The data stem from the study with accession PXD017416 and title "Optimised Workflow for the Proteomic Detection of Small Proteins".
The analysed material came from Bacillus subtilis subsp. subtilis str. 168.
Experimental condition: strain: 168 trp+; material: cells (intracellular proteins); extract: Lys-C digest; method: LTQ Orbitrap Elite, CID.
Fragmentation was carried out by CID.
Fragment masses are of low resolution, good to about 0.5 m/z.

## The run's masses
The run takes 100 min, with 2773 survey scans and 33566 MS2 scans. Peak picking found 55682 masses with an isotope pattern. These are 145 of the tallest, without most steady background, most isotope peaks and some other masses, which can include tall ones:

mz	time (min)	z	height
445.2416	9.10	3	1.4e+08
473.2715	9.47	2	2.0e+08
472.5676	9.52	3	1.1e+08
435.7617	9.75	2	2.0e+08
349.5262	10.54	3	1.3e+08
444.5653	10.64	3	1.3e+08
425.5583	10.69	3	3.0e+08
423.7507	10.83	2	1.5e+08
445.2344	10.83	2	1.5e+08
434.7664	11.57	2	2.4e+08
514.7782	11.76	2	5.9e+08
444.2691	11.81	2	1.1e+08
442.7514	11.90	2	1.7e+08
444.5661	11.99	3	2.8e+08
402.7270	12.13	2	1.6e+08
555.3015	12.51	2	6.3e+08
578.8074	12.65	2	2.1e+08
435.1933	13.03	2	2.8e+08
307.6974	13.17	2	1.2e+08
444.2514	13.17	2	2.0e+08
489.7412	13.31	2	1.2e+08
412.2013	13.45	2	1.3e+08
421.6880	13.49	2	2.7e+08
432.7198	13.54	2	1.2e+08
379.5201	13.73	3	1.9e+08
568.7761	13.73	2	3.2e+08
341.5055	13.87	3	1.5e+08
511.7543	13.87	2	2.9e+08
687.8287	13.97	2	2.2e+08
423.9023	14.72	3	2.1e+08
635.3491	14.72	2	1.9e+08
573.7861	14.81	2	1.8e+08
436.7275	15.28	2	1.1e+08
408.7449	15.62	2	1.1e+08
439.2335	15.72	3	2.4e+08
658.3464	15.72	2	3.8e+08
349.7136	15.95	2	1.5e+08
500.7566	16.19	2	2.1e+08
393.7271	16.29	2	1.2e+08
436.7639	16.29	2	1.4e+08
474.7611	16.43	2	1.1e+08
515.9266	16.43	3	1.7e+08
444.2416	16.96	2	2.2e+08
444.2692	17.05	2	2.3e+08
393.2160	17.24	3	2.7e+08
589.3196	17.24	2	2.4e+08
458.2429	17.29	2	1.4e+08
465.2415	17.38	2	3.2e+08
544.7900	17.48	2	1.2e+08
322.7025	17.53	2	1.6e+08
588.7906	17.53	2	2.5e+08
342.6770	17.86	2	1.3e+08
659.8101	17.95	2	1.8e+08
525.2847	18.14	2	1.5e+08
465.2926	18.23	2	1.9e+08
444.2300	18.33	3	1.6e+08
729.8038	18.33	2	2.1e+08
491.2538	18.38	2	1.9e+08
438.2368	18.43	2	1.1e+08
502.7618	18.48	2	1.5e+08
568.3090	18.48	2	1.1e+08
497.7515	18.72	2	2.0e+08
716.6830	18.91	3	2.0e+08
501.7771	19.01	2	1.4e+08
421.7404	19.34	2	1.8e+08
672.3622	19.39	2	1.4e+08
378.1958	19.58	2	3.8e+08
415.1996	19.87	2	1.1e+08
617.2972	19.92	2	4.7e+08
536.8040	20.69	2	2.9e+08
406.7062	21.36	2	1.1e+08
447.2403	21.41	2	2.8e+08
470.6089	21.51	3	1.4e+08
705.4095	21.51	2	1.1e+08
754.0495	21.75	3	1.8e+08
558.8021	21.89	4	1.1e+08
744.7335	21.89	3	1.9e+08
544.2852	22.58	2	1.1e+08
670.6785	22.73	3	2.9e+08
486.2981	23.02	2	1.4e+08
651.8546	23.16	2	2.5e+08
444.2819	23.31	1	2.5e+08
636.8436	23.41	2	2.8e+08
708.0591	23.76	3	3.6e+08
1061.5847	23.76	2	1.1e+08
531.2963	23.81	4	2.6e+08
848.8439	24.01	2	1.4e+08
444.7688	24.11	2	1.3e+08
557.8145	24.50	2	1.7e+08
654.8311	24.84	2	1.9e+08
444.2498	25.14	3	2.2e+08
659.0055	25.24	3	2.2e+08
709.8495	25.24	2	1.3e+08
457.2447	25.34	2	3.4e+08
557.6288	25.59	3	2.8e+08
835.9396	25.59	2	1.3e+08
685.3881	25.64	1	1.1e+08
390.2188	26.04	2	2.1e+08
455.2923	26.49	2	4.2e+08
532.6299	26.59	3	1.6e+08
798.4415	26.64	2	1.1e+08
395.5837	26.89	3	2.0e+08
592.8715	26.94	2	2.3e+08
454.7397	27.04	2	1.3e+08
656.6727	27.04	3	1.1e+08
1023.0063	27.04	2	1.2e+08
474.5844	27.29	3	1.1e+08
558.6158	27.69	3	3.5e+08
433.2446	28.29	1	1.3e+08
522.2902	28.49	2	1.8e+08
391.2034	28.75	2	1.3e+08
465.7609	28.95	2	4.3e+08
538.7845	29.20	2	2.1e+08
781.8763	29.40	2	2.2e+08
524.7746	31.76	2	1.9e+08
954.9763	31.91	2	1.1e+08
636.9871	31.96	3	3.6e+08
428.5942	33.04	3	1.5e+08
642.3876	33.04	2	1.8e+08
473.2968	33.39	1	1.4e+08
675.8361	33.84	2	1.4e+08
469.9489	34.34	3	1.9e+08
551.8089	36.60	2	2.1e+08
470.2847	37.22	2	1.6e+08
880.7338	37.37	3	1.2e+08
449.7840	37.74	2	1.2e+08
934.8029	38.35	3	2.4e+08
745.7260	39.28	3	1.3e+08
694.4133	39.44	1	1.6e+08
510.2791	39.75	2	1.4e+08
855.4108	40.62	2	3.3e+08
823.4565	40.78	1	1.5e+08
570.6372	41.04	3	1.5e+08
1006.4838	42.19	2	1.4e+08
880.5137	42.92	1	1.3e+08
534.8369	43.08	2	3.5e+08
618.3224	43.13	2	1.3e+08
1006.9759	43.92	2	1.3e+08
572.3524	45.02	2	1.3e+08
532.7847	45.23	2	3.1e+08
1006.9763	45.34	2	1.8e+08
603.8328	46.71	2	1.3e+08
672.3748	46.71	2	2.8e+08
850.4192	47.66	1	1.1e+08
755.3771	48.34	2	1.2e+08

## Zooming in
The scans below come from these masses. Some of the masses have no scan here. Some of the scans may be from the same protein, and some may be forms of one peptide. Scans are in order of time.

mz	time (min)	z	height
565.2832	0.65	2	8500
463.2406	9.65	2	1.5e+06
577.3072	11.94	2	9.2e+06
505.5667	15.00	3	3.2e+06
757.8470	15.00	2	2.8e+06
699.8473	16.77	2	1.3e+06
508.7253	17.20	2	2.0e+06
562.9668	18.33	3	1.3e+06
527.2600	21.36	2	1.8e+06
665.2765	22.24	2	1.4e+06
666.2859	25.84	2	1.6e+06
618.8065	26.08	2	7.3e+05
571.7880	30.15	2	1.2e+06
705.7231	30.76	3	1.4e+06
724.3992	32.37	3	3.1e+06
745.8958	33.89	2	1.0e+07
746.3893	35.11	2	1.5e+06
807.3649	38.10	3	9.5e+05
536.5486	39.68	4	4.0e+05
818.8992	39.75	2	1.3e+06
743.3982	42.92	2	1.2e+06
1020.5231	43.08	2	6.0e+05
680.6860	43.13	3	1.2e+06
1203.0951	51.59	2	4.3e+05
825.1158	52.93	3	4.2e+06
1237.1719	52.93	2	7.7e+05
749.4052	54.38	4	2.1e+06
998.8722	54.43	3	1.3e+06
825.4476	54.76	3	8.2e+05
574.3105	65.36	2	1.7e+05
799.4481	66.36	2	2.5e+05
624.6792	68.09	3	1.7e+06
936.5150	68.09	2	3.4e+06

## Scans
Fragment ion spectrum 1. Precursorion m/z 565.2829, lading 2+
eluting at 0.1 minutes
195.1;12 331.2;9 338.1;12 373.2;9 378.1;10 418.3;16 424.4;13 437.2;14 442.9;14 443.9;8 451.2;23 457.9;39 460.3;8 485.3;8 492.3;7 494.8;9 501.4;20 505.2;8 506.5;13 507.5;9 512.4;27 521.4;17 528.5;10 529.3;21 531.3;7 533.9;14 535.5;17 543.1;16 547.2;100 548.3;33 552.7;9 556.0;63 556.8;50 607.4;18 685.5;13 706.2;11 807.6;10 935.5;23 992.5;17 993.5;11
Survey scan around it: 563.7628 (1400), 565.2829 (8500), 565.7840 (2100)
Assignments: 506.5 (y5+); 607.4 (y6+ +T); 807.6 (y8+ +TV); 935.5 (y10+ +GA); 992.5 (y11+ +G); 195.1 (b2+ +HG); 424.4 (b5+ +GAT); 492.3 (b11++); 505.2 (b6-H2O+); 556.0 (p-H2O++); 993.5 (y11+ isotope)
Putative peptide: HGGATVTSSNAK
Estimated confidence: 0.99
Source protein: Quinolinate synthase (nadA, Q9KWZ1)

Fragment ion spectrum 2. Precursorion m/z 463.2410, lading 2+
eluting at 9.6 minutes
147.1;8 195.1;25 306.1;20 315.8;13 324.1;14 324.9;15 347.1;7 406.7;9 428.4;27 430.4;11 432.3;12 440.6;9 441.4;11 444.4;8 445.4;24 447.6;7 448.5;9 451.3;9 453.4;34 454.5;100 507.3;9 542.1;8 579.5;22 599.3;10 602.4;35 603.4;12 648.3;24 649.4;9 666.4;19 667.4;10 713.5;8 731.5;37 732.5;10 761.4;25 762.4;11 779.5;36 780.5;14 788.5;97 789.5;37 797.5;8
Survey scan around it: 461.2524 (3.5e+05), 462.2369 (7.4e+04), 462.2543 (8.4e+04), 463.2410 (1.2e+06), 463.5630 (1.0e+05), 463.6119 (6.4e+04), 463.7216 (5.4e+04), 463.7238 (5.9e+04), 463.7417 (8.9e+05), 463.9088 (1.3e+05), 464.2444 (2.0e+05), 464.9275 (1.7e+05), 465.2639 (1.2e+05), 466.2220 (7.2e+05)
Assignments: 147.1 (y1+ +K); 347.1 (y3+ +SL); 602.4 (y6+ +GPT); 731.5 (y7+ +E); 788.5 (y8+ +G); 195.1 (b2+ +HG); 324.1 (b3+ +E); 666.4 (b7+); 779.5 (b8+ +L); 306.1 (b3-H2O+); 648.3 (b7-H2O+); 761.4 (b8-H2O+); 454.5 (p-H2O++); 603.4 (y6+ isotope); 649.4 (b7-H2O+ isotope); 667.4 (b7+ isotope); 732.5 (y7+ isotope); 762.4 (b8-H2O+ isotope); 780.5 (b8+ isotope); 789.5 (y8+ isotope)
Putative peptide: HGEGPTSLK
Estimated confidence: 0.99
Source protein: HTH-type transcriptional regulator CymR (cymR, O34527)

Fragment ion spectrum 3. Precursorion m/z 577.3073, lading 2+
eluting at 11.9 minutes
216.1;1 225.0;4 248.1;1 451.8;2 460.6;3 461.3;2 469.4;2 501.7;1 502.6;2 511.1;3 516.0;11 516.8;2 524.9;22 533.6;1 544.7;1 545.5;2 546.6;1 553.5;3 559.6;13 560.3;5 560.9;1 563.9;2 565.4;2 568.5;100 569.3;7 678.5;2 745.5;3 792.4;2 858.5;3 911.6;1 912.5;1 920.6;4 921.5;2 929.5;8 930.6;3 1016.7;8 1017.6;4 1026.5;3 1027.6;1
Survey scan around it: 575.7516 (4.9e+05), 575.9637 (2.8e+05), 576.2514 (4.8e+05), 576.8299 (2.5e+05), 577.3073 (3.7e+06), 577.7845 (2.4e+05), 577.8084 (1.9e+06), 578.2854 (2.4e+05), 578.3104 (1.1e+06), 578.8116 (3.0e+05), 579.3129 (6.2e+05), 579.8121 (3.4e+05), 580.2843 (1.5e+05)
Assignments: 745.5 (y6+); 858.5 (y7+ +L); 929.5 (y8+ +A); 1016.7 (y9+ +S); 225.0 (b2+ +HS); 920.6 (b8+); 524.9 (b9++ +Q); 516.0 (b9-H2O++); 568.5 (p-H2O++); 921.5 (b8+ isotope); 930.6 (y8+ isotope); 1017.6 (y9+ isotope)
Putative peptide: HSALRLNQQS
Estimated confidence: 0.99
Source protein: Pyridoxine kinase (pdxK, P39610)

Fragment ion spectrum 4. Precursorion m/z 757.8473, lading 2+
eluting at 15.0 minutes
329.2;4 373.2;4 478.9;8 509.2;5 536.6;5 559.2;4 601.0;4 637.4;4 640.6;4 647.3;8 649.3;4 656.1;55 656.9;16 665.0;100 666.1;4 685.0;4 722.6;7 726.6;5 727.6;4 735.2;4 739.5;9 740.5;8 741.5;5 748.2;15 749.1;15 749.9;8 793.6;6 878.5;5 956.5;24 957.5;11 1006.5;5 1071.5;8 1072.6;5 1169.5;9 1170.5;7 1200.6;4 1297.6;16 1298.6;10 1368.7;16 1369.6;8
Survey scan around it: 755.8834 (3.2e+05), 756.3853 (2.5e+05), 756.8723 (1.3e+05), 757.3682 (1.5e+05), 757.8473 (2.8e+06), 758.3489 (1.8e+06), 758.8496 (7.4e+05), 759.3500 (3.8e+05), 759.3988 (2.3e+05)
Assignments: 509.2 (y4+); 637.4 (y5+ +Q); 793.6 (y6+ +R); 956.5 (y7+ +Y); 478.9 (y7++); 1071.5 (y8+ +D); 1200.6 (y9+ +E); 601.0 (y9++); 665.0 (y10++ +Q); 722.6 (y11++ +D); 559.2 (b5+); 878.5 (b7+ +YR); 1006.5 (b8+ +Q); 1169.5 (b9+ +Y); 1297.6 (b10+ +Q); 1368.7 (b11+ +A); 329.2 (y3-NH3+); 656.1 (y10-H2O++); 957.5 (y7+ isotope); 1072.6 (y8+ isotope); 1170.5 (b9+ isotope); 1298.6 (b10+ isotope); 1369.6 (b11+ isotope)
Putative peptide: ADQEDYRQYQAK
Estimated confidence: 0.99
Source protein: Small ribosomal subunit protein bS1 homolog (ypfD, P38494)

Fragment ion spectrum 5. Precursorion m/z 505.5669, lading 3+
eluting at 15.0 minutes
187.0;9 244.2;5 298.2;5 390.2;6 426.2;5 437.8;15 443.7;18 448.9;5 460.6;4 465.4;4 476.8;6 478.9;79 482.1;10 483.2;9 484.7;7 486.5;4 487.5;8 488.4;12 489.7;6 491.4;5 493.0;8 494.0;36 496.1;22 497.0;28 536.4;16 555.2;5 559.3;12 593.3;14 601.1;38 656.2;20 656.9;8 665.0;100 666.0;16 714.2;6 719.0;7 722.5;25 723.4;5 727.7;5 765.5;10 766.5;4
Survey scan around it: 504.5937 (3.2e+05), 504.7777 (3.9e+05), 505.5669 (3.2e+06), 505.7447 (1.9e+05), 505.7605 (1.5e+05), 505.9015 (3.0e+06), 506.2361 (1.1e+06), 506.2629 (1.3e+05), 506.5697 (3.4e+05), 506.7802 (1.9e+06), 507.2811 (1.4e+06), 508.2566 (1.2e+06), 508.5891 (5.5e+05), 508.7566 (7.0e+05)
Same neutral mass as scan 4, at another charge and at about the same time. Shared peaks include that scan's b5+, y7++, y9++, y10++ and y11++.
Assignments: 478.9 (y7++); 536.4 (y8++ +D); 601.1 (y9++ +E); 665.0 (y10++ +Q); 443.7 (y10+++); 722.5 (y11++ +D); 482.1 (y11+++); 187.0 (b2+ +AD); 559.3 (b5+ +QED); 298.2 (b3-NH3+); 426.2 (b4-H2O+)
Putative peptide: ADQEDYRQYQAK
Estimated confidence: 0.90
Source protein: Small ribosomal subunit protein bS1 homolog (ypfD, P38494)

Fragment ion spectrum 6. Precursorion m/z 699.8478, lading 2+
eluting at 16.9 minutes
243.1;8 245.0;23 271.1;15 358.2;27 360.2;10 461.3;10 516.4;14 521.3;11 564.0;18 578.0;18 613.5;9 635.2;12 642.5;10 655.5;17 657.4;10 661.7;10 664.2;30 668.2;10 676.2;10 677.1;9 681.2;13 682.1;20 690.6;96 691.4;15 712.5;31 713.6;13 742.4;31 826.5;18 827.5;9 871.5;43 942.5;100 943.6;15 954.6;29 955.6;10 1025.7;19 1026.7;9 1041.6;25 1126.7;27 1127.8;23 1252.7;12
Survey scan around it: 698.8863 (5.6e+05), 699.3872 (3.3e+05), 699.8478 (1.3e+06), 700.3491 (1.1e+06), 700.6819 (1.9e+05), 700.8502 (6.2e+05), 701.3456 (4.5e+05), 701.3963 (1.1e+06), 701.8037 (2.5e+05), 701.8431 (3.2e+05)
Assignments: 360.2 (y3+ +NVK); 461.3 (y4+ +T); 655.5 (y6+ +GH); 742.4 (y7+ +S); 871.5 (y8+ +E); 942.5 (y9+ +A); 1041.6 (y10+ +V); 521.3 (y10++); 578.0 (y11++ +L); 642.5 (y12++ +E); 245.0 (b2+ +DE); 358.2 (b3+ +L); 657.4 (b6+ +VAE); 1252.7 (b12+); 690.6 (p-H2O++); 943.6 (y9+ isotope)
Putative peptide: DELVAESGHTNVK
Estimated confidence: 0.99
Source protein: Quinolinate synthase (nadA, Q9KWZ1)

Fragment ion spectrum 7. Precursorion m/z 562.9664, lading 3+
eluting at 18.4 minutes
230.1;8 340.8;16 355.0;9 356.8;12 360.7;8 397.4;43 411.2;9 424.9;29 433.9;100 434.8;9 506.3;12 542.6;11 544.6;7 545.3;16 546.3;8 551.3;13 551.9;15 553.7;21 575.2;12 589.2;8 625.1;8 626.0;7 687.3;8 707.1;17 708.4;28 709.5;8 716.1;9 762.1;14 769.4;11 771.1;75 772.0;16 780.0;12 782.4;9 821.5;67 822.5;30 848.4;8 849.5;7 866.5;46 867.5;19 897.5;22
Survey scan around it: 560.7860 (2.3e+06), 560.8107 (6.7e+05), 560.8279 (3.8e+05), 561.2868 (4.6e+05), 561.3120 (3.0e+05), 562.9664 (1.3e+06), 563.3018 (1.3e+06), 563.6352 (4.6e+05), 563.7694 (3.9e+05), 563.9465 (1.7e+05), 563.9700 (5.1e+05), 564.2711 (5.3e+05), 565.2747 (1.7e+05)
Assignments: 575.2 (y4+); 356.8 (y5++ +H); 769.4 (y6+ +G); 866.5 (y7+ +P); 433.9 (y7++); 708.4 (b6+); 355.0 (b6++); 821.5 (b7+ +I); 411.2 (b7++); 707.1 (b12++); 771.1 (b13++ +Q); 709.5 (b6+ isotope); 822.5 (b7+ isotope); 867.5 (y7+ isotope)
Putative peptide: FGSRLFIPGHHYQK
Estimated confidence: 0.99
Source protein: Quinolinate synthase (nadA, Q9KWZ1)

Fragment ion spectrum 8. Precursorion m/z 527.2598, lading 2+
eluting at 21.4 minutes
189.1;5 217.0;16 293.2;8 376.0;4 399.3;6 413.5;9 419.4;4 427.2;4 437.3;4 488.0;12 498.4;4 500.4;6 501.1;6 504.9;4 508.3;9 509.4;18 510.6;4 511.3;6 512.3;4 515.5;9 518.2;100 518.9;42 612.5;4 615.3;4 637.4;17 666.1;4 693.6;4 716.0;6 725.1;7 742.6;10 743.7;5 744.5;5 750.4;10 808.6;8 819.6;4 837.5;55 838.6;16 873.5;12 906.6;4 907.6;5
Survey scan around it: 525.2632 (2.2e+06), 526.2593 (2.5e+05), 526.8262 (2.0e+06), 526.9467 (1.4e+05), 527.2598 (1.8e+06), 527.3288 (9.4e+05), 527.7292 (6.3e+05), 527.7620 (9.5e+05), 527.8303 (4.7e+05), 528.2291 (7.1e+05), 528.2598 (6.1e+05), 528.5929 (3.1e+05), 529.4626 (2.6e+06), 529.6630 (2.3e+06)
Assignments: 508.3 (y4+); 637.4 (y5+ +E); 750.4 (y6+ +I); 837.5 (y7+ +S); 419.4 (y7++); 217.0 (b2+ +SE); 907.6 (b8+); 819.6 (y7-H2O+); 399.3 (b4-H2O+); 189.1 (a2+); 518.2 (p-H2O++); 838.6 (y7+ isotope)
Putative peptide: SESIEM[Oxidation]LTK
Estimated confidence: 0.99
Source protein: Pyruvate kinase (pyk, P80885)

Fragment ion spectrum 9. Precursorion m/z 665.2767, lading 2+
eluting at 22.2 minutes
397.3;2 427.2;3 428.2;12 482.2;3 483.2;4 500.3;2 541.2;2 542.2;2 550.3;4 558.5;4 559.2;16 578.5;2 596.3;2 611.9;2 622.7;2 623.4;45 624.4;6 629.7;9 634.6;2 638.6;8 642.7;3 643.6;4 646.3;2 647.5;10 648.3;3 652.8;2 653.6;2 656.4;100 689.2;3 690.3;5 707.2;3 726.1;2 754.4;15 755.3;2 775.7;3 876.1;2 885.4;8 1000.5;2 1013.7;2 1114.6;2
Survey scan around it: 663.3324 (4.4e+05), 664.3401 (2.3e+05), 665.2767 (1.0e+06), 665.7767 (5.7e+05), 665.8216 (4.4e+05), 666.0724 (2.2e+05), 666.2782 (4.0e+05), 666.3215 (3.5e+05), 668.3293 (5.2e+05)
Assignments: 397.3 (y3+ +SYK); 623.4 (y5+ +PE); 754.4 (y6+ +M); 885.4 (y7+ +M); 1000.5 (y8+ +D); 1114.6 (y9+ +N); 707.2 (b6+); 427.2 (b4-H2O+); 428.2 (b4-NH3+); 559.2 (b5-NH3+); 689.2 (b6-H2O+); 690.3 (b6-NH3+); 656.4 (p-H2O++); 624.4 (y5+ isotope); 755.3 (y6+ isotope)
Putative peptide: QSNDMMPESYK
Estimated confidence: 0.99
Source protein: Quinolinate synthase (nadA, Q9KWZ1)

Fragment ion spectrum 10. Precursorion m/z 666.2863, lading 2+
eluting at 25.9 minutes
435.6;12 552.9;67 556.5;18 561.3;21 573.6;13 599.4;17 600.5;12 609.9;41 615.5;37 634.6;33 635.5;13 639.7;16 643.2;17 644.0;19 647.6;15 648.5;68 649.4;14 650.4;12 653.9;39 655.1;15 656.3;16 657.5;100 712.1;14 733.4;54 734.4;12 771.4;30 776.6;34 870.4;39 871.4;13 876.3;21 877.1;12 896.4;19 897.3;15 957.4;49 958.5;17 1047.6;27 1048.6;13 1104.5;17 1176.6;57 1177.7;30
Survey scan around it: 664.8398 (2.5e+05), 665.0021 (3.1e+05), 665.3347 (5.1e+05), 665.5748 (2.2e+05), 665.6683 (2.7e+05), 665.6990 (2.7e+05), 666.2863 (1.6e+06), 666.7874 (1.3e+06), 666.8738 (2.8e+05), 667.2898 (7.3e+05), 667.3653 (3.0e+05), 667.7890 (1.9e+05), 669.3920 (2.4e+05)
Assignments: 561.3 (y4+); 733.4 (y6+ +GD); 870.4 (y7+ +H); 957.4 (y8+ +S); 1104.5 (y9+ +F); 552.9 (y9++); 609.9 (y10++ +N); 599.4 (b5+); 656.3 (b6+ +G); 771.4 (b7+ +D); 1047.6 (b9+ +FE); 1176.6 (b10+ +E); 657.5 (p-H2O++); 734.4 (y6+ isotope); 871.4 (y7+ isotope); 958.5 (y8+ isotope); 1048.6 (b9+ isotope); 1177.7 (b10+ isotope)
Putative peptide: LNFSHGDFEEH
Estimated confidence: 0.99
Source protein: Pyruvate kinase (pyk, P80885)

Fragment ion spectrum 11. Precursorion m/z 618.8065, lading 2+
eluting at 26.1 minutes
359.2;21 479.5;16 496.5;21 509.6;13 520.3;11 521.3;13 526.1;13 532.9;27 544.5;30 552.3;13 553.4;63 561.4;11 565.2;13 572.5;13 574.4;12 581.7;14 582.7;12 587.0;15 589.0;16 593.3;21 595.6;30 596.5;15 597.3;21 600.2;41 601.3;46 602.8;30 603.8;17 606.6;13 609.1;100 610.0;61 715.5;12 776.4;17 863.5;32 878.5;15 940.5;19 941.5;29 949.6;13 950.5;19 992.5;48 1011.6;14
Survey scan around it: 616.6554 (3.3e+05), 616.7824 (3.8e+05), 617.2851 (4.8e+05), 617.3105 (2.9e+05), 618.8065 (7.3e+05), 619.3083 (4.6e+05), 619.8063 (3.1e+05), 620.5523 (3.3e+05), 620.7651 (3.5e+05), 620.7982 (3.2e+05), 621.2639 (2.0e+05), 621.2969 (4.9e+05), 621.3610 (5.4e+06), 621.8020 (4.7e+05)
Assignments: 359.2 (y3+ +ARL); 776.4 (y7+); 863.5 (y8+ +S); 992.5 (y9+ +E); 878.5 (b8+); 949.6 (b9+ +A); 553.4 (b10++ or y10-H2O++)
Putative peptide: LMESGM[Oxidation]NVARL
Estimated confidence: 0.99
Source protein: Pyruvate kinase (pyk, P80885)

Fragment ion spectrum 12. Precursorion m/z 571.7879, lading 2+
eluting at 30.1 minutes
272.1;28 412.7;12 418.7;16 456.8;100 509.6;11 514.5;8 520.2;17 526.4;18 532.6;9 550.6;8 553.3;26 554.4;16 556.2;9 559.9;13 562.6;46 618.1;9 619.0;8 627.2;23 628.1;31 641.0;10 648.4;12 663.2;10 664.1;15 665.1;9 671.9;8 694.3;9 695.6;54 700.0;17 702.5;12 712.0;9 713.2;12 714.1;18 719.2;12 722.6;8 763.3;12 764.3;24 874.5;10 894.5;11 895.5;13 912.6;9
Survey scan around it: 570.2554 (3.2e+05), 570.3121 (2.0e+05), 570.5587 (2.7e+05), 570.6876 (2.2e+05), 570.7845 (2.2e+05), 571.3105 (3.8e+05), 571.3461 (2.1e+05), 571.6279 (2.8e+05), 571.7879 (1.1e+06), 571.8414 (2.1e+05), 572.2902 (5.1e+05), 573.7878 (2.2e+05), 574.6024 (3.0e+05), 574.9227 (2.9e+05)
Assignments: 702.5 (y6+); 912.6 (y8+ +PL); 456.8 (y8++); 514.5 (y9++ +D); 894.5 (y8-H2O+); 895.5 (y8-NH3+); 562.6 (p-H2O++)
Putative peptide: DDPLQEAVQK
Estimated confidence: 0.90
Source protein: Small, acid-soluble spore protein J (sspJ, Q7WY58)

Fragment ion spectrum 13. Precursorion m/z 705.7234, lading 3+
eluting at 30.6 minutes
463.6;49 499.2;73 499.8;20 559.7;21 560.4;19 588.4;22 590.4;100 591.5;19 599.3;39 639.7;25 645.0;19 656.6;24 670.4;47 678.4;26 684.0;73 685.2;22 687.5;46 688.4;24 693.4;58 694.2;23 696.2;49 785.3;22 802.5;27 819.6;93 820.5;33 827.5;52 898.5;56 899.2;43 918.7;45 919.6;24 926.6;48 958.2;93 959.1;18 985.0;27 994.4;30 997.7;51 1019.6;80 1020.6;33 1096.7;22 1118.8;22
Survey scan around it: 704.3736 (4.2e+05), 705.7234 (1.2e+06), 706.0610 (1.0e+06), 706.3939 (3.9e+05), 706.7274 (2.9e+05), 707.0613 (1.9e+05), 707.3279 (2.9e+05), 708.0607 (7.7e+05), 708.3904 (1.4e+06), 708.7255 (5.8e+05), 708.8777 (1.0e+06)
Assignments: 590.4 (y5+); 819.6 (y7+ +ND); 918.7 (y8+ +V); 1019.6 (y9+ +T); 1118.8 (y10+ +V); 645.0 (y12++ +VA); 898.5 (y17++); 827.5 (b7+); 926.6 (b8+ +V); 997.7 (b9+ +A); 499.2 (b9++); 1096.7 (b10+ +V); 985.0 (b18++); 802.5 (y7-NH3+); 591.5 (y5+ isotope); 820.5 (y7+ isotope); 919.6 (y8+ isotope); 1020.6 (y9+ isotope)
Putative peptide: YRPQ[Deamidated]APIVAVTVNDSISRK
Estimated confidence: 0.95
Source protein: Pyruvate kinase (pyk, P80885)

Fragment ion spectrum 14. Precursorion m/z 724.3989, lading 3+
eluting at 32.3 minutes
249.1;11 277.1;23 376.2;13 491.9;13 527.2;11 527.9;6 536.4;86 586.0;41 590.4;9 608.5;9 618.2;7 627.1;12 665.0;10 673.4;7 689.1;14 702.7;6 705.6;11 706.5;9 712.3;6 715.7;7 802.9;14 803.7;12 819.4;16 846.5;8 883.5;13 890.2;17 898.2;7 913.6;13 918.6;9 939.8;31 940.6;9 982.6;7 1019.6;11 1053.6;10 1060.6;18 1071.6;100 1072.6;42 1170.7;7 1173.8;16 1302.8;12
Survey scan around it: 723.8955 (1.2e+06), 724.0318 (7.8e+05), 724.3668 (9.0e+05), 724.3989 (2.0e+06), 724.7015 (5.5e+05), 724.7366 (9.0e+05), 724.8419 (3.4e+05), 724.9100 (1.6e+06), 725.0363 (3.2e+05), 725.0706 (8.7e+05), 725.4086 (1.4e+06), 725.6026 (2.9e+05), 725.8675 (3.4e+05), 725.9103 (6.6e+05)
Against scan 13, the neutral mass is about 56.03 Da heavier. Shared peaks include scan 13's y5+, y7+, y8+, y9+ and y17++. Moved by the same mass, divided by the ion's charge: scan 13's b7+ to 883.5, b8+ to 982.6, b9+ to 1053.6, b9++ to 527.2.
Assignments: 590.4 (y5+); 705.6 (y6+ +D); 819.4 (y7+ +N); 918.6 (y8+ +V); 1019.6 (y9+ +T); 898.2 (y17++); 673.4 (b5+); 883.5 (b7+ +PI); 982.6 (b8+ +V); 491.9 (b8++); 1053.6 (b9+ +A); 527.2 (b9++)
Putative peptide: [Carbamidomethyl]-YRPQAPIVAVTVNDSISRK
Estimated confidence: 0.65
Source protein: Pyruvate kinase (pyk, P80885), if the peptide is right

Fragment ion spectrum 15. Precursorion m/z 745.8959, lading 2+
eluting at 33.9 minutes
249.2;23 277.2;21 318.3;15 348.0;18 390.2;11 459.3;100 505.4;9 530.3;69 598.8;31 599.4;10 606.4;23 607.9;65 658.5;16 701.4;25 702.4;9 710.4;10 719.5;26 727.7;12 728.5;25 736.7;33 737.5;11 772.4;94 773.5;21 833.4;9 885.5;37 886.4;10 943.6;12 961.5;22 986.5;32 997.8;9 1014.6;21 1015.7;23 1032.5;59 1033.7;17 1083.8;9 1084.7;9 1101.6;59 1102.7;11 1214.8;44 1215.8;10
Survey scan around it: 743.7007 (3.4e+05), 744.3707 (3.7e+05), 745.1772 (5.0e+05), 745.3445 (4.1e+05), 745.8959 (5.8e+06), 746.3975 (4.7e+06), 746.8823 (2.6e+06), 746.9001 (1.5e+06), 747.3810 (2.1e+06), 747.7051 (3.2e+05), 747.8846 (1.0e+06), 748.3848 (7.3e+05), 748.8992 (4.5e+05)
Assignments: 459.3 (y5+); 530.3 (y6+ +A); 658.5 (y7+ +Q); 772.4 (y8+ +N); 885.5 (y9+ +I); 986.5 (y10+ +T); 1101.6 (y11+ +D); 1214.8 (y12+ +I); 607.9 (y12++); 277.2 (b2+ +YI); 390.2 (b3+ +I); 505.4 (b4+ +D); 606.4 (b5+ +T); 719.5 (b6+ +I); 833.4 (b7+ +N); 961.5 (b8+ +Q); 1032.5 (b9+ +A); 701.4 (b6-H2O+); 943.6 (b8-H2O+); 1014.6 (b9-H2O+); 249.2 (a2+); 736.7 (p-H2O++); 702.4 (b6-H2O+ isotope); 773.5 (y8+ isotope); 886.4 (y9+ isotope); 1033.7 (b9+ isotope); 1102.7 (y11+ isotope); 1215.8 (y12+ isotope)
Putative peptide: YIIDTINQAPAGSK
Estimated confidence: 0.99
Source protein: Quinolinate synthase (nadA, Q9KWZ1)

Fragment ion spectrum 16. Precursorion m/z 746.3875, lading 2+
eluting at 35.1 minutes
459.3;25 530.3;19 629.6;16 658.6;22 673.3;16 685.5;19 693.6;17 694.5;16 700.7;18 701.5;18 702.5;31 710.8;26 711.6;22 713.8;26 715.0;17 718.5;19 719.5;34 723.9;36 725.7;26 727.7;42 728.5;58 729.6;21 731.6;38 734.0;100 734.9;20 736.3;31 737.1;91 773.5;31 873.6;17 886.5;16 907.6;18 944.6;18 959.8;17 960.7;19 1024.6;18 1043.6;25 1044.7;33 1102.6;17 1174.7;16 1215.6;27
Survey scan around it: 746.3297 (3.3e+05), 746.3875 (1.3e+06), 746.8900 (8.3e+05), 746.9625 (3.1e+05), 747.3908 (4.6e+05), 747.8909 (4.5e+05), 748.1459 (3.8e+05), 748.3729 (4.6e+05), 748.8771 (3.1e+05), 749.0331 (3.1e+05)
Relative to scan 15, this peptide measures about 0.98 Da heavier. Shared peaks include scan 15's b6+, y5+, y6+ and y7+.
Assignments: 459.3 (y5+); 530.3 (y6+ +A); 658.6 (y7+ +Q); 773.5 (y8+ +N[Deamidated]); 886.5 (y9+ +I); 1102.6 (y11+ +DT); 1215.6 (y12+ +I); 719.5 (b6+); 701.5 (b6-H2O+); 944.6 (b8-H2O+); 737.1 (p-H2O++)
Putative peptide: YIIDTIN[Deamidated]QAPAGSK
Estimated confidence: 0.70
Next best: YIIDTINQ[Deamidated]APAGSK 0.25
The doubt is over which residue is modified.
Source protein: Quinolinate synthase (nadA, Q9KWZ1)

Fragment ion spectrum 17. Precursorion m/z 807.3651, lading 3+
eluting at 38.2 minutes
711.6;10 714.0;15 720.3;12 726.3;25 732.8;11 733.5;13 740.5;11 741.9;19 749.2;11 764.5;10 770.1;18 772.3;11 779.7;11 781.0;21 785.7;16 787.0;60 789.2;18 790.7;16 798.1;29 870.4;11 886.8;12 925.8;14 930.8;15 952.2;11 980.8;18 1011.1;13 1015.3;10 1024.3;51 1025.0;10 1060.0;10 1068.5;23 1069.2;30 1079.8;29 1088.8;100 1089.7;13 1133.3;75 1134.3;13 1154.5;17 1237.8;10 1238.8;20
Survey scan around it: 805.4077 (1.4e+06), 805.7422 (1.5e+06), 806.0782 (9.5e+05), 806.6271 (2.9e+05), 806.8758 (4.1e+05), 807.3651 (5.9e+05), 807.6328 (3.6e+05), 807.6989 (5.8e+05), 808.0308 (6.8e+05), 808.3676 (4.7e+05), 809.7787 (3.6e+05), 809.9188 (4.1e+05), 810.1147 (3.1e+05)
Assignments: 870.4 (y7+); 886.8 (y15++); 952.2 (y16++ +M); 980.8 (y17++ +G); 1024.3 (y18++ +S); 1088.8 (y19++ +E); 1068.5 (b19++); 1133.3 (b20++ +E)
Putative peptide: LMESGMNVARLNFSHGDFEEH
Estimated confidence: 0.99
Source protein: Pyruvate kinase (pyk, P80885)

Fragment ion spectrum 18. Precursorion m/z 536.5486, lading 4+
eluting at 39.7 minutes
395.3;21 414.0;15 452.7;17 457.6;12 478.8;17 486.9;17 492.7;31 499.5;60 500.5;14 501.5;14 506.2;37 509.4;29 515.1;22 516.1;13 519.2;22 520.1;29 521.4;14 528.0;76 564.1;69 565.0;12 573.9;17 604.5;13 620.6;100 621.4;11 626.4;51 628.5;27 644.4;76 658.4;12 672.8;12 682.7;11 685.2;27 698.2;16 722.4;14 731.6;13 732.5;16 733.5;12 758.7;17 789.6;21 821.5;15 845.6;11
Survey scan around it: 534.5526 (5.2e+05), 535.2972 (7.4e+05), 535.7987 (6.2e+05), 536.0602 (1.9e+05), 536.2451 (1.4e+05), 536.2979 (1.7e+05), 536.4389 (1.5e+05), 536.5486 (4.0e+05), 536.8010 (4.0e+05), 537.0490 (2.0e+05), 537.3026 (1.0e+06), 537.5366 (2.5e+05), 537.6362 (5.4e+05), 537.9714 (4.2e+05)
Assignments: 499.5 (y9++); 564.1 (y10++ +E); 620.6 (y11++ +L); 685.2 (y12++ +E); 758.7 (y13++ +F); 506.2 (y13+++); 628.5 (b5+); 452.7 (b7++ +FE); 509.4 (b8++ +L); 573.9 (b9++ +E)
Putative peptide: KQELEFELEGPIISNRLK
Estimated confidence: 0.90
Source protein: Uncharacterized protein YslB (yslB, P42955)

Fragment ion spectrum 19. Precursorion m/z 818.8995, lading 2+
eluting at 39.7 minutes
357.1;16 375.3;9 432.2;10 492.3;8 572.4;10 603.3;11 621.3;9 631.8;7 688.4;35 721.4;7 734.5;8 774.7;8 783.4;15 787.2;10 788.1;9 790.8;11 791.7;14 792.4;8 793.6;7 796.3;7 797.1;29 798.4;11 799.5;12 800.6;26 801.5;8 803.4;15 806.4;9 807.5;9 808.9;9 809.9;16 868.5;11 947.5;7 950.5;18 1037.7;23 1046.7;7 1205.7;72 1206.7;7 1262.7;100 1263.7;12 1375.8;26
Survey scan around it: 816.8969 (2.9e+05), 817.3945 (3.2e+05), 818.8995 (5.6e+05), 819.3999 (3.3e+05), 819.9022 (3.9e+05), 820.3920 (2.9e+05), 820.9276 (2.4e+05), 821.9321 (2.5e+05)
Assignments: 492.3 (y4+); 621.3 (y5+ +E); 734.5 (y6+ +I); 950.5 (y8+ +ES); 1037.7 (y9+ +S); 1205.7 (y11+ +PA); 1262.7 (y12+ +G); 631.8 (y12++); 1375.8 (y13+ +I); 688.4 (y13++); 375.3 (b3+ +C[Carbamidomethyl]TI); 432.2 (b4+ +G); 803.4 (y7-H2O+); 357.1 (b3-H2O+); 572.4 (a6+); 603.3 (y11++ or y5-H2O+); 809.9 (p-H2O++); 1206.7 (y11+ isotope); 1263.7 (y12+ isotope)
Putative peptide: C[Carbamidomethyl]TIGPASESIEMLTK
Estimated confidence: 0.99
Source protein: Pyruvate kinase (pyk, P80885)

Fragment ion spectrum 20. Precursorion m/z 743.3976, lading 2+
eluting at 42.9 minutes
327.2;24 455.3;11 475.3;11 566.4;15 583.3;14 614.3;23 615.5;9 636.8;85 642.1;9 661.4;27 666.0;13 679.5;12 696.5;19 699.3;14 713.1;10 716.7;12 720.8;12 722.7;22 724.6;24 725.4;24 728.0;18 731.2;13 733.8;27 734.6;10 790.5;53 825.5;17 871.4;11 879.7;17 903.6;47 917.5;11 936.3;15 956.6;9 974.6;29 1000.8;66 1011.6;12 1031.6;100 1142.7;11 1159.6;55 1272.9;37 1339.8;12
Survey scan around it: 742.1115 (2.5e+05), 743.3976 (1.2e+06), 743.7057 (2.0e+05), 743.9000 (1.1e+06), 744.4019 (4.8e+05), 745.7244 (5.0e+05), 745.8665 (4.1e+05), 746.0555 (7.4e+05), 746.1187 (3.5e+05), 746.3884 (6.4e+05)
Assignments: 475.3 (y5+); 661.4 (y7+ +DA); 790.5 (y8+ +E); 903.6 (y9+ +L); 974.6 (y10+ +A); 1031.6 (y11+ +G); 1159.6 (y12+ +Q); 1272.9 (y13+ +I); 636.8 (y13++); 327.2 (b3+ +NVI); 455.3 (b4+ +Q); 583.3 (b6+ +GA); 696.5 (b7+ +L); 825.5 (b8+ +E); 1011.6 (b10+ +DA); 1339.8 (b14+); 956.6 (y10-H2O+); 566.4 (b6-NH3+); 679.5 (b7-NH3+)
Putative peptide: NVIQGALEDAGSALK
Estimated confidence: 0.99
Source protein: Small, acid-soluble spore protein J (sspJ, Q7WY58)

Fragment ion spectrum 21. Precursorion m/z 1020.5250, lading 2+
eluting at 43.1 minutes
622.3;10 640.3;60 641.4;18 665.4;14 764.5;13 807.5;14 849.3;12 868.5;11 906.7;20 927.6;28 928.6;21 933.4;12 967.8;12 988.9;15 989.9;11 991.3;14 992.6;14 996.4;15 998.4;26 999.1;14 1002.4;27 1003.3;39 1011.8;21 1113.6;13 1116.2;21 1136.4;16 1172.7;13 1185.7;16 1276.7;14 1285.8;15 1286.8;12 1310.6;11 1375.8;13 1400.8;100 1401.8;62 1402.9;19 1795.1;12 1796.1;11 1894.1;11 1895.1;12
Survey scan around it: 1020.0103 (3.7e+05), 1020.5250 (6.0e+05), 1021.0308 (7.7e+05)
Assignments: 640.3 (y6+); 868.5 (y8+ +LD); 1113.6 (y11+ +SGT); 1276.7 (y12+ +Y); 1375.8 (y13+ +V); 665.4 (b5+); 764.5 (b6+ +V); 927.6 (b7+ +Y); 1172.7 (b10+ +SGT); 1285.8 (b11+ +L); 1400.8 (b12+ +D); 1894.1 (b17+); 622.3 (y6-H2O+); 1011.8 (p-H2O++); 641.4 (y6+ isotope); 928.6 (b7+ isotope); 1286.8 (b11+ isotope); 1401.8 (b12+ isotope); 1895.1 (b17+ isotope)
Putative peptide: LTFFRVYSGTLDSGSYVK
Estimated confidence: 0.90
Source protein: Elongation factor G (fusA, P80868)

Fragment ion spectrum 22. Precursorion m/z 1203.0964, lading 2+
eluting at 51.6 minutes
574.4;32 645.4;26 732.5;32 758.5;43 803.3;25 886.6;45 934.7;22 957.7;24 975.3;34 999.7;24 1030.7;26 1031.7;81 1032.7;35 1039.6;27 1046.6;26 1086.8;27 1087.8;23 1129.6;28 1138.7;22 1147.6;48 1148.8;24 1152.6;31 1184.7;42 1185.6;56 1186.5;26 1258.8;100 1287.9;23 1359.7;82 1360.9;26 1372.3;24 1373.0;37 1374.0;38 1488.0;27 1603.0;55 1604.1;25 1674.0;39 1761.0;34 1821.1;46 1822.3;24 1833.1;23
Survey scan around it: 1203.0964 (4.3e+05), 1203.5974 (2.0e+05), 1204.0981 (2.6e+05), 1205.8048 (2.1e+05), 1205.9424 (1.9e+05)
Assignments: 574.4 (y5+); 645.4 (y6+ +A); 758.5 (y7+ +L); 886.6 (y8+ +Q); 999.7 (y9+ +L); 1086.8 (y10+ +S); 1258.8 (y12+ +GD); 1359.7 (y13+ +T); 1488.0 (y14+ +Q); 1603.0 (y15+ +D); 1674.0 (y16+ +A); 1821.1 (y17+ +F); 975.3 (y18++ +Q); 1031.7 (y19++ +I); 732.5 (b6+); 803.3 (b7+ +A); 1046.6 (b9+ +DQ); 1147.6 (b10+ +T); 1761.0 (b16+); 1129.6 (b10-H2O+); 1087.8 (y10+ isotope); 1360.9 (y13+ isotope); 1604.1 (y15+ isotope)
Putative peptide: DEVIQFADQTGDSLQLAQVAEK
Estimated confidence: 0.99
Source protein: Quinolinate synthase (nadA, Q9KWZ1)

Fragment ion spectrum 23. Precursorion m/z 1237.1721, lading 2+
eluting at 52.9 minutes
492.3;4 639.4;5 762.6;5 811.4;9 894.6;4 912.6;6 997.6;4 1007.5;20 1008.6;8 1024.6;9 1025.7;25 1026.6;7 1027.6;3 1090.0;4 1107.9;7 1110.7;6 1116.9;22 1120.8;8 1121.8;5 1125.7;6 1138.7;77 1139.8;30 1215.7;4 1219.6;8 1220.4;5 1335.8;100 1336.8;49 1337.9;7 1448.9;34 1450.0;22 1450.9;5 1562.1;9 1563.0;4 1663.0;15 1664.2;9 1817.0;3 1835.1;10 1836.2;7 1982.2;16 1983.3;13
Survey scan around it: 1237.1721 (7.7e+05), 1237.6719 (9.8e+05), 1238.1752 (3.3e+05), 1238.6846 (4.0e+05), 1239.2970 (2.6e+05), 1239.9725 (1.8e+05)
Assignments: 762.6 (y7+); 1024.6 (y9+ +YV); 1125.7 (y10+ +T); 1335.8 (y12+ +PL); 1448.9 (y13+ +I); 1562.1 (y14+ +I); 1663.0 (y15+ +T); 1835.1 (y17+ +GD); 1982.2 (y18+ +F); 1116.9 (y20++ +HI); 492.3 (b4+); 639.4 (b5+ +F); 811.4 (b7+ +GD); 912.6 (b8+ +T); 1025.7 (b9+ +I); 1138.7 (b10+ +I); 1817.0 (y17-H2O+); 894.6 (b8-H2O+); 1120.8 (b10-H2O+); 997.6 (a9+); 1110.7 (a10+); 1007.5 (b9-H2O+ or y9-NH3+); 1026.6 (b9+ isotope); 1139.8 (b10+ isotope); 1336.8 (y12+ isotope); 1563.0 (y14+ isotope); 1664.2 (y15+ isotope); 1836.2 (y17+ isotope); 1983.3 (y18+ isotope)
Putative peptide: LQHIFGDTIIPLTYVNSTAEIK
Estimated confidence: 0.99
Source protein: Quinolinate synthase (nadA, Q9KWZ1)

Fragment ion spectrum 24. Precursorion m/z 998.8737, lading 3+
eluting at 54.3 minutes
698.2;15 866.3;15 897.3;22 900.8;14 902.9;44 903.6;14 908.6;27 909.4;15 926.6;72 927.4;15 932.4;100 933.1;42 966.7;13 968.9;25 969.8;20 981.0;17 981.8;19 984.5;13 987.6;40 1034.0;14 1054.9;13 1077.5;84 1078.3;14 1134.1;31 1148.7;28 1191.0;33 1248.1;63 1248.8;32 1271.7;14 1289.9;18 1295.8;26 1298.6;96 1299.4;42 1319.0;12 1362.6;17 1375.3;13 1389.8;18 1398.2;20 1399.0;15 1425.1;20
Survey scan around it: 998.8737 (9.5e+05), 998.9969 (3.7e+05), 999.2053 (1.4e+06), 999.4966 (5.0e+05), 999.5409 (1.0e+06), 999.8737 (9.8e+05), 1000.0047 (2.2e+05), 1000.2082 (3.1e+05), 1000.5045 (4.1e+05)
Assignments: 698.2 (y13++); 900.8 (y16++ +YLE); 968.9 (y17++ +H); 1034.0 (y18++ +E); 1077.5 (y19++ +S); 1134.1 (y20++ +L); 1191.0 (y21++ +N); 1248.1 (y22++ +N); 1298.6 (y23++ +T); 1362.6 (y24++ +Q); 908.6 (y24+++); 1398.2 (y25++ +A); 932.4 (y25+++); 1319.0 (b24++); 1375.3 (b25++ +L); 1425.1 (b26++ +V)
Putative peptide: SIAQTNNLSEHYLEQLVSPLRNAGLVK
Estimated confidence: 0.99
Source protein: HTH-type transcriptional regulator CymR (cymR, O34527)

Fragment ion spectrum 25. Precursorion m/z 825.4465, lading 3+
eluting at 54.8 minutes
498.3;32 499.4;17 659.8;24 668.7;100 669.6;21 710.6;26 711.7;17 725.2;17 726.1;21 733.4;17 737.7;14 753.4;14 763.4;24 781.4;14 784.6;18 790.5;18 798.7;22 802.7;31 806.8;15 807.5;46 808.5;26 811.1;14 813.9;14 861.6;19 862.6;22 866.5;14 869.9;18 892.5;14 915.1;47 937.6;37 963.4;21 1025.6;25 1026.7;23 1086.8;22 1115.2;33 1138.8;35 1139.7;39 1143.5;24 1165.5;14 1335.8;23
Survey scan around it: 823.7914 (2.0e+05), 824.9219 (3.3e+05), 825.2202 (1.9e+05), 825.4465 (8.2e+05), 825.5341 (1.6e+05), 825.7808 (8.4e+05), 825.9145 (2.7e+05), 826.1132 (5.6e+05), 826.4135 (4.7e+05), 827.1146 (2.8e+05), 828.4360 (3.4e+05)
Assignments: 861.6 (y8+); 1335.8 (y12+); 668.7 (y12++); 725.2 (y13++ +I); 781.4 (y14++ +I); 1025.6 (b9+); 1138.8 (b10+ +I)
Putative peptide: LQHIFGDTIIPLTYVNSTAEIK with an M+1 precursor
Estimated confidence: 0.25
Next best: LQHIFGDTIIPLTYVN[Deamidated]STAEIK 0.20; LQ[Deamidated]HIFGDTIIPLTYVNSTAEIK 0.20
Source protein: Quinolinate synthase (nadA, Q9KWZ1), if the peptide is right

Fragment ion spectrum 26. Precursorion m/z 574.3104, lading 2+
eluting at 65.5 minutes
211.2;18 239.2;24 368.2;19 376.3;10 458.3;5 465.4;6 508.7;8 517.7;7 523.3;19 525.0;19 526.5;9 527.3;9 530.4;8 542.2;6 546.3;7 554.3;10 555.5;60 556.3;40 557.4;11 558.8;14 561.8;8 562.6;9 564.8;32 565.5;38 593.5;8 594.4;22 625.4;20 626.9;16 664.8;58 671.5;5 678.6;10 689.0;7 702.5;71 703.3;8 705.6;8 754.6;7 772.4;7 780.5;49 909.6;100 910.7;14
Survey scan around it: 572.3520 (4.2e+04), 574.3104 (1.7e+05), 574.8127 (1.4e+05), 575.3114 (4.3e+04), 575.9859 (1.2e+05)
Assignments: 376.3 (y3+ +TQK); 523.3 (y4+ +F); 594.4 (y5+ +A); 780.5 (y6+ +W); 909.6 (y7+ +E); 239.2 (b2+ +[Delta:H(2)C(2)]-VL); 368.2 (b3+ +E); 554.3 (b4+ +W); 625.4 (b5+ +A); 772.4 (b6+ +F); 211.2 (a2+); 565.5 (p-H2O++); 910.7 (y7+ isotope)
Putative peptide: [Delta:H(2)C(2)]-VLEWAFTQK
Estimated confidence: 0.70
Source protein: Quinolinate synthase (nadA, Q9KWZ1), if the peptide is right

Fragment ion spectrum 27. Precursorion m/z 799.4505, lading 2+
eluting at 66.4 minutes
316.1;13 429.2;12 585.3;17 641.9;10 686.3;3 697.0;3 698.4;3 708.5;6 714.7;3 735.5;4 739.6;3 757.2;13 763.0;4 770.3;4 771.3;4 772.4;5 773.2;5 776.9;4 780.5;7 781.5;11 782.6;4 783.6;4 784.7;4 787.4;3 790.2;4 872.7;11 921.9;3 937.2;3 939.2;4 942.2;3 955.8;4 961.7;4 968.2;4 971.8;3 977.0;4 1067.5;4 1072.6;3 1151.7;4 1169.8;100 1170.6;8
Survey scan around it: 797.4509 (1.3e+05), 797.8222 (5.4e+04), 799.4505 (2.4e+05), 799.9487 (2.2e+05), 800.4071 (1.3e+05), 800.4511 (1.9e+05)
Assignments: 757.2 (y7+); 872.7 (y8+ +D); 1072.6 (y10+ +TV); 1169.8 (y11+ +P); 585.3 (y11++); 641.9 (y12++ +L); 316.1 (b3+ +[Delta:H(2)C(2)]-TGM); 429.2 (b4+ +L); 1067.5 (b10+); 1151.7 (y11-H2O+); 1170.6 (y11+ isotope)
Putative peptide: [Delta:H(2)C(2)]-TGMLPTVDIIELAAK
Estimated confidence: 0.85
Source protein: Pyridoxine kinase (pdxK, P39610)

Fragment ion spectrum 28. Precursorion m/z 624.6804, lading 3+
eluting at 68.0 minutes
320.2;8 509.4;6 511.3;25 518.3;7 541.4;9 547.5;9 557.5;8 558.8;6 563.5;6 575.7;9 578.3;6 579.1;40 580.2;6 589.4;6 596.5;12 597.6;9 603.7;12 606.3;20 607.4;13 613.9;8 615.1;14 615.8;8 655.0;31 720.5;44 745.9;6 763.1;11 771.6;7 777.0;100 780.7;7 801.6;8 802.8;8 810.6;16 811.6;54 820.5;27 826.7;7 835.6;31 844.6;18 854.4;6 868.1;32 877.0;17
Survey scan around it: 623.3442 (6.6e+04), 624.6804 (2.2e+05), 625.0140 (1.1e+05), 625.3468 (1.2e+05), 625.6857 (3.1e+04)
Assignments: 320.2 (y3+ +SIT); 780.7 (y14++); 844.6 (y15++ +Q); 854.4 (b8+); 655.0 (b12++); 777.0 (b14++ +ML); 820.5 (b15++ +S); 877.0 (b16++ +I); 613.9 (y11-H2O++); 771.6 (y14-H2O++); 835.6 (y15-H2O++); 811.6 (b15-H2O++); 868.1 (b16-H2O++); 720.5 (y6+ or b13++)
Putative peptide: AIQEDALLALNRMLSIT
Estimated confidence: 0.99
Source protein: Quinolinate synthase (nadA, Q9KWZ1)

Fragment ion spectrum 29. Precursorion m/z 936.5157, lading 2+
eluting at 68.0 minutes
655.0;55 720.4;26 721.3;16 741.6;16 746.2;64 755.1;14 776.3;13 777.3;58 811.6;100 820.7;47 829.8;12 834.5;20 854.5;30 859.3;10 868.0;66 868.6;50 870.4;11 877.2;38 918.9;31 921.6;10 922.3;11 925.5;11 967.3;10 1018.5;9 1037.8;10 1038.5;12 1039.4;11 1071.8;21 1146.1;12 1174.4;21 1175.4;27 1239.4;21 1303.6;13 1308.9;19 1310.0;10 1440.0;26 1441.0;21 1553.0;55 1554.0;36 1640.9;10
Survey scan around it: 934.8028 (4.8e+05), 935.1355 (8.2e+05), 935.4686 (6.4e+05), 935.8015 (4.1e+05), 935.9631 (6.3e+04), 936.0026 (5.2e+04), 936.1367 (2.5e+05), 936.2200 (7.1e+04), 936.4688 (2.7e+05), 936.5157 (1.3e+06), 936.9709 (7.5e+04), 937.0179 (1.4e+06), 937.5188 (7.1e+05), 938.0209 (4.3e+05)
The same neutral mass as scan 28, in a different charge state and at about the same time. Recurring here: scan 28's b8+, b12++, b14++, b15++ and b16++.
Assignments: 720.4 (y6+); 834.5 (y7+ +N); 1018.5 (y9+ +AL); 741.6 (b7+); 854.5 (b8+ +L); 925.5 (b9+ +A); 1038.5 (b10+ +L); 1308.9 (b12+ +NR); 655.0 (b12++); 1440.0 (b13+ +M); 1553.0 (b14+ +L); 777.3 (b14++); 820.7 (b15++ +S); 877.2 (b16++ +I); 1310.0 (b12+ isotope); 1441.0 (b13+ isotope); 1554.0 (b14+ isotope)
Putative peptide: AIQEDALLALNRMLSIT
Estimated confidence: 0.99
Source protein: Quinolinate synthase (nadA, Q9KWZ1)

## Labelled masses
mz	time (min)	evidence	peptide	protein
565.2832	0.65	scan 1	HGGATVTSSNAK	nadA
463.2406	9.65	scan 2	HGEGPTSLK	cymR
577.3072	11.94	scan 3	HSALRLNQQS	pdxK
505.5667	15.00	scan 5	ADQEDYRQYQAK	ypfD
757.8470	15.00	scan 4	ADQEDYRQYQAK	ypfD
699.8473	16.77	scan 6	DELVAESGHTNVK	nadA
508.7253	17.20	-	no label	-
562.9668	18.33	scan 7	FGSRLFIPGHHYQK	nadA
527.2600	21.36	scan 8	SESIEM[Oxidation]LTK	pyk
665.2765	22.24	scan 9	QSNDMMPESYK	nadA
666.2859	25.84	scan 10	LNFSHGDFEEH	pyk
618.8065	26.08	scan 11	LMESGM[Oxidation]NVARL	pyk
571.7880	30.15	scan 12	DDPLQEAVQK	sspJ
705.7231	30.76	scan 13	YRPQ[Deamidated]APIVAVTVNDSISRK	pyk
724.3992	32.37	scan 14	[Carbamidomethyl]-YRPQAPIVAVTVNDSISRK (uncertain)	pyk, if the peptide is right
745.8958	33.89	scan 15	YIIDTINQAPAGSK	nadA
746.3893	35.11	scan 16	YIIDTIN[Deamidated]QAPAGSK (site uncertain)	nadA
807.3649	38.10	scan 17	LMESGMNVARLNFSHGDFEEH	pyk
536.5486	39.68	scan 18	KQELEFELEGPIISNRLK	yslB
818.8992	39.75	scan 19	C[Carbamidomethyl]TIGPASESIEMLTK	pyk
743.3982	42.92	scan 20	NVIQGALEDAGSALK	sspJ
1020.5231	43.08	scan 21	LTFFRVYSGTLDSGSYVK	fusA
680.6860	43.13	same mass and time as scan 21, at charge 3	LTFFRVYSGTLDSGSYVK	fusA
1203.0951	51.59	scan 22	DEVIQFADQTGDSLQLAQVAEK	nadA
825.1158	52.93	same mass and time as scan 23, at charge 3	LQHIFGDTIIPLTYVNSTAEIK	nadA
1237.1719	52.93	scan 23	LQHIFGDTIIPLTYVNSTAEIK	nadA
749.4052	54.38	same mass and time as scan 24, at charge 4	SIAQTNNLSEHYLEQLVSPLRNAGLVK	cymR
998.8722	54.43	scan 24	SIAQTNNLSEHYLEQLVSPLRNAGLVK	cymR
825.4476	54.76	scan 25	LQHIFGDTIIPLTYVNSTAEIK with an M+1 precursor (only a guess)	nadA, if the peptide is right
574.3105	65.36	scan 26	[Delta:H(2)C(2)]-VLEWAFTQK (uncertain)	nadA, if the peptide is right
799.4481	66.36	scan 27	[Delta:H(2)C(2)]-TGMLPTVDIIELAAK	pdxK
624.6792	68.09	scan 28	AIQEDALLALNRMLSIT	nadA
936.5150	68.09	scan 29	AIQEDALLALNRMLSIT	nadA

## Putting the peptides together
- Scans 1, 6, 7, 9, 15, 16, 22, 23, 28 and 29: 8 peptides of Quinolinate synthase (nadA, Q9KWZ1). These scans cover residues 9-19, 37-72, 128-149, 155-166, 210-222, 275-288 and 352-368 of its 368 residues. Scans 25 and 26 may belong here too.
- Scans 2 and 24: 2 peptides of HTH-type transcriptional regulator CymR (cymR, O34527). These scans cover residues 21-56 of its 138 residues.
- Scans 3 and 27: 2 peptides of Pyridoxine kinase (pdxK, P39610). These scans cover residues 80-94 and 262-271 of its 271 residues.
- Scans 8, 10, 11, 13, 17 and 19: 6 peptides of Pyruvate kinase (pyk, P80885). These scans cover residues 8-43 and 392-410 of its 585 residues. Scan 14 may belong here too.
- Scans 12 and 20: 2 peptides of Small, acid-soluble spore protein J (sspJ, Q7WY58). These scans cover residues 17-41 of its 46 residues.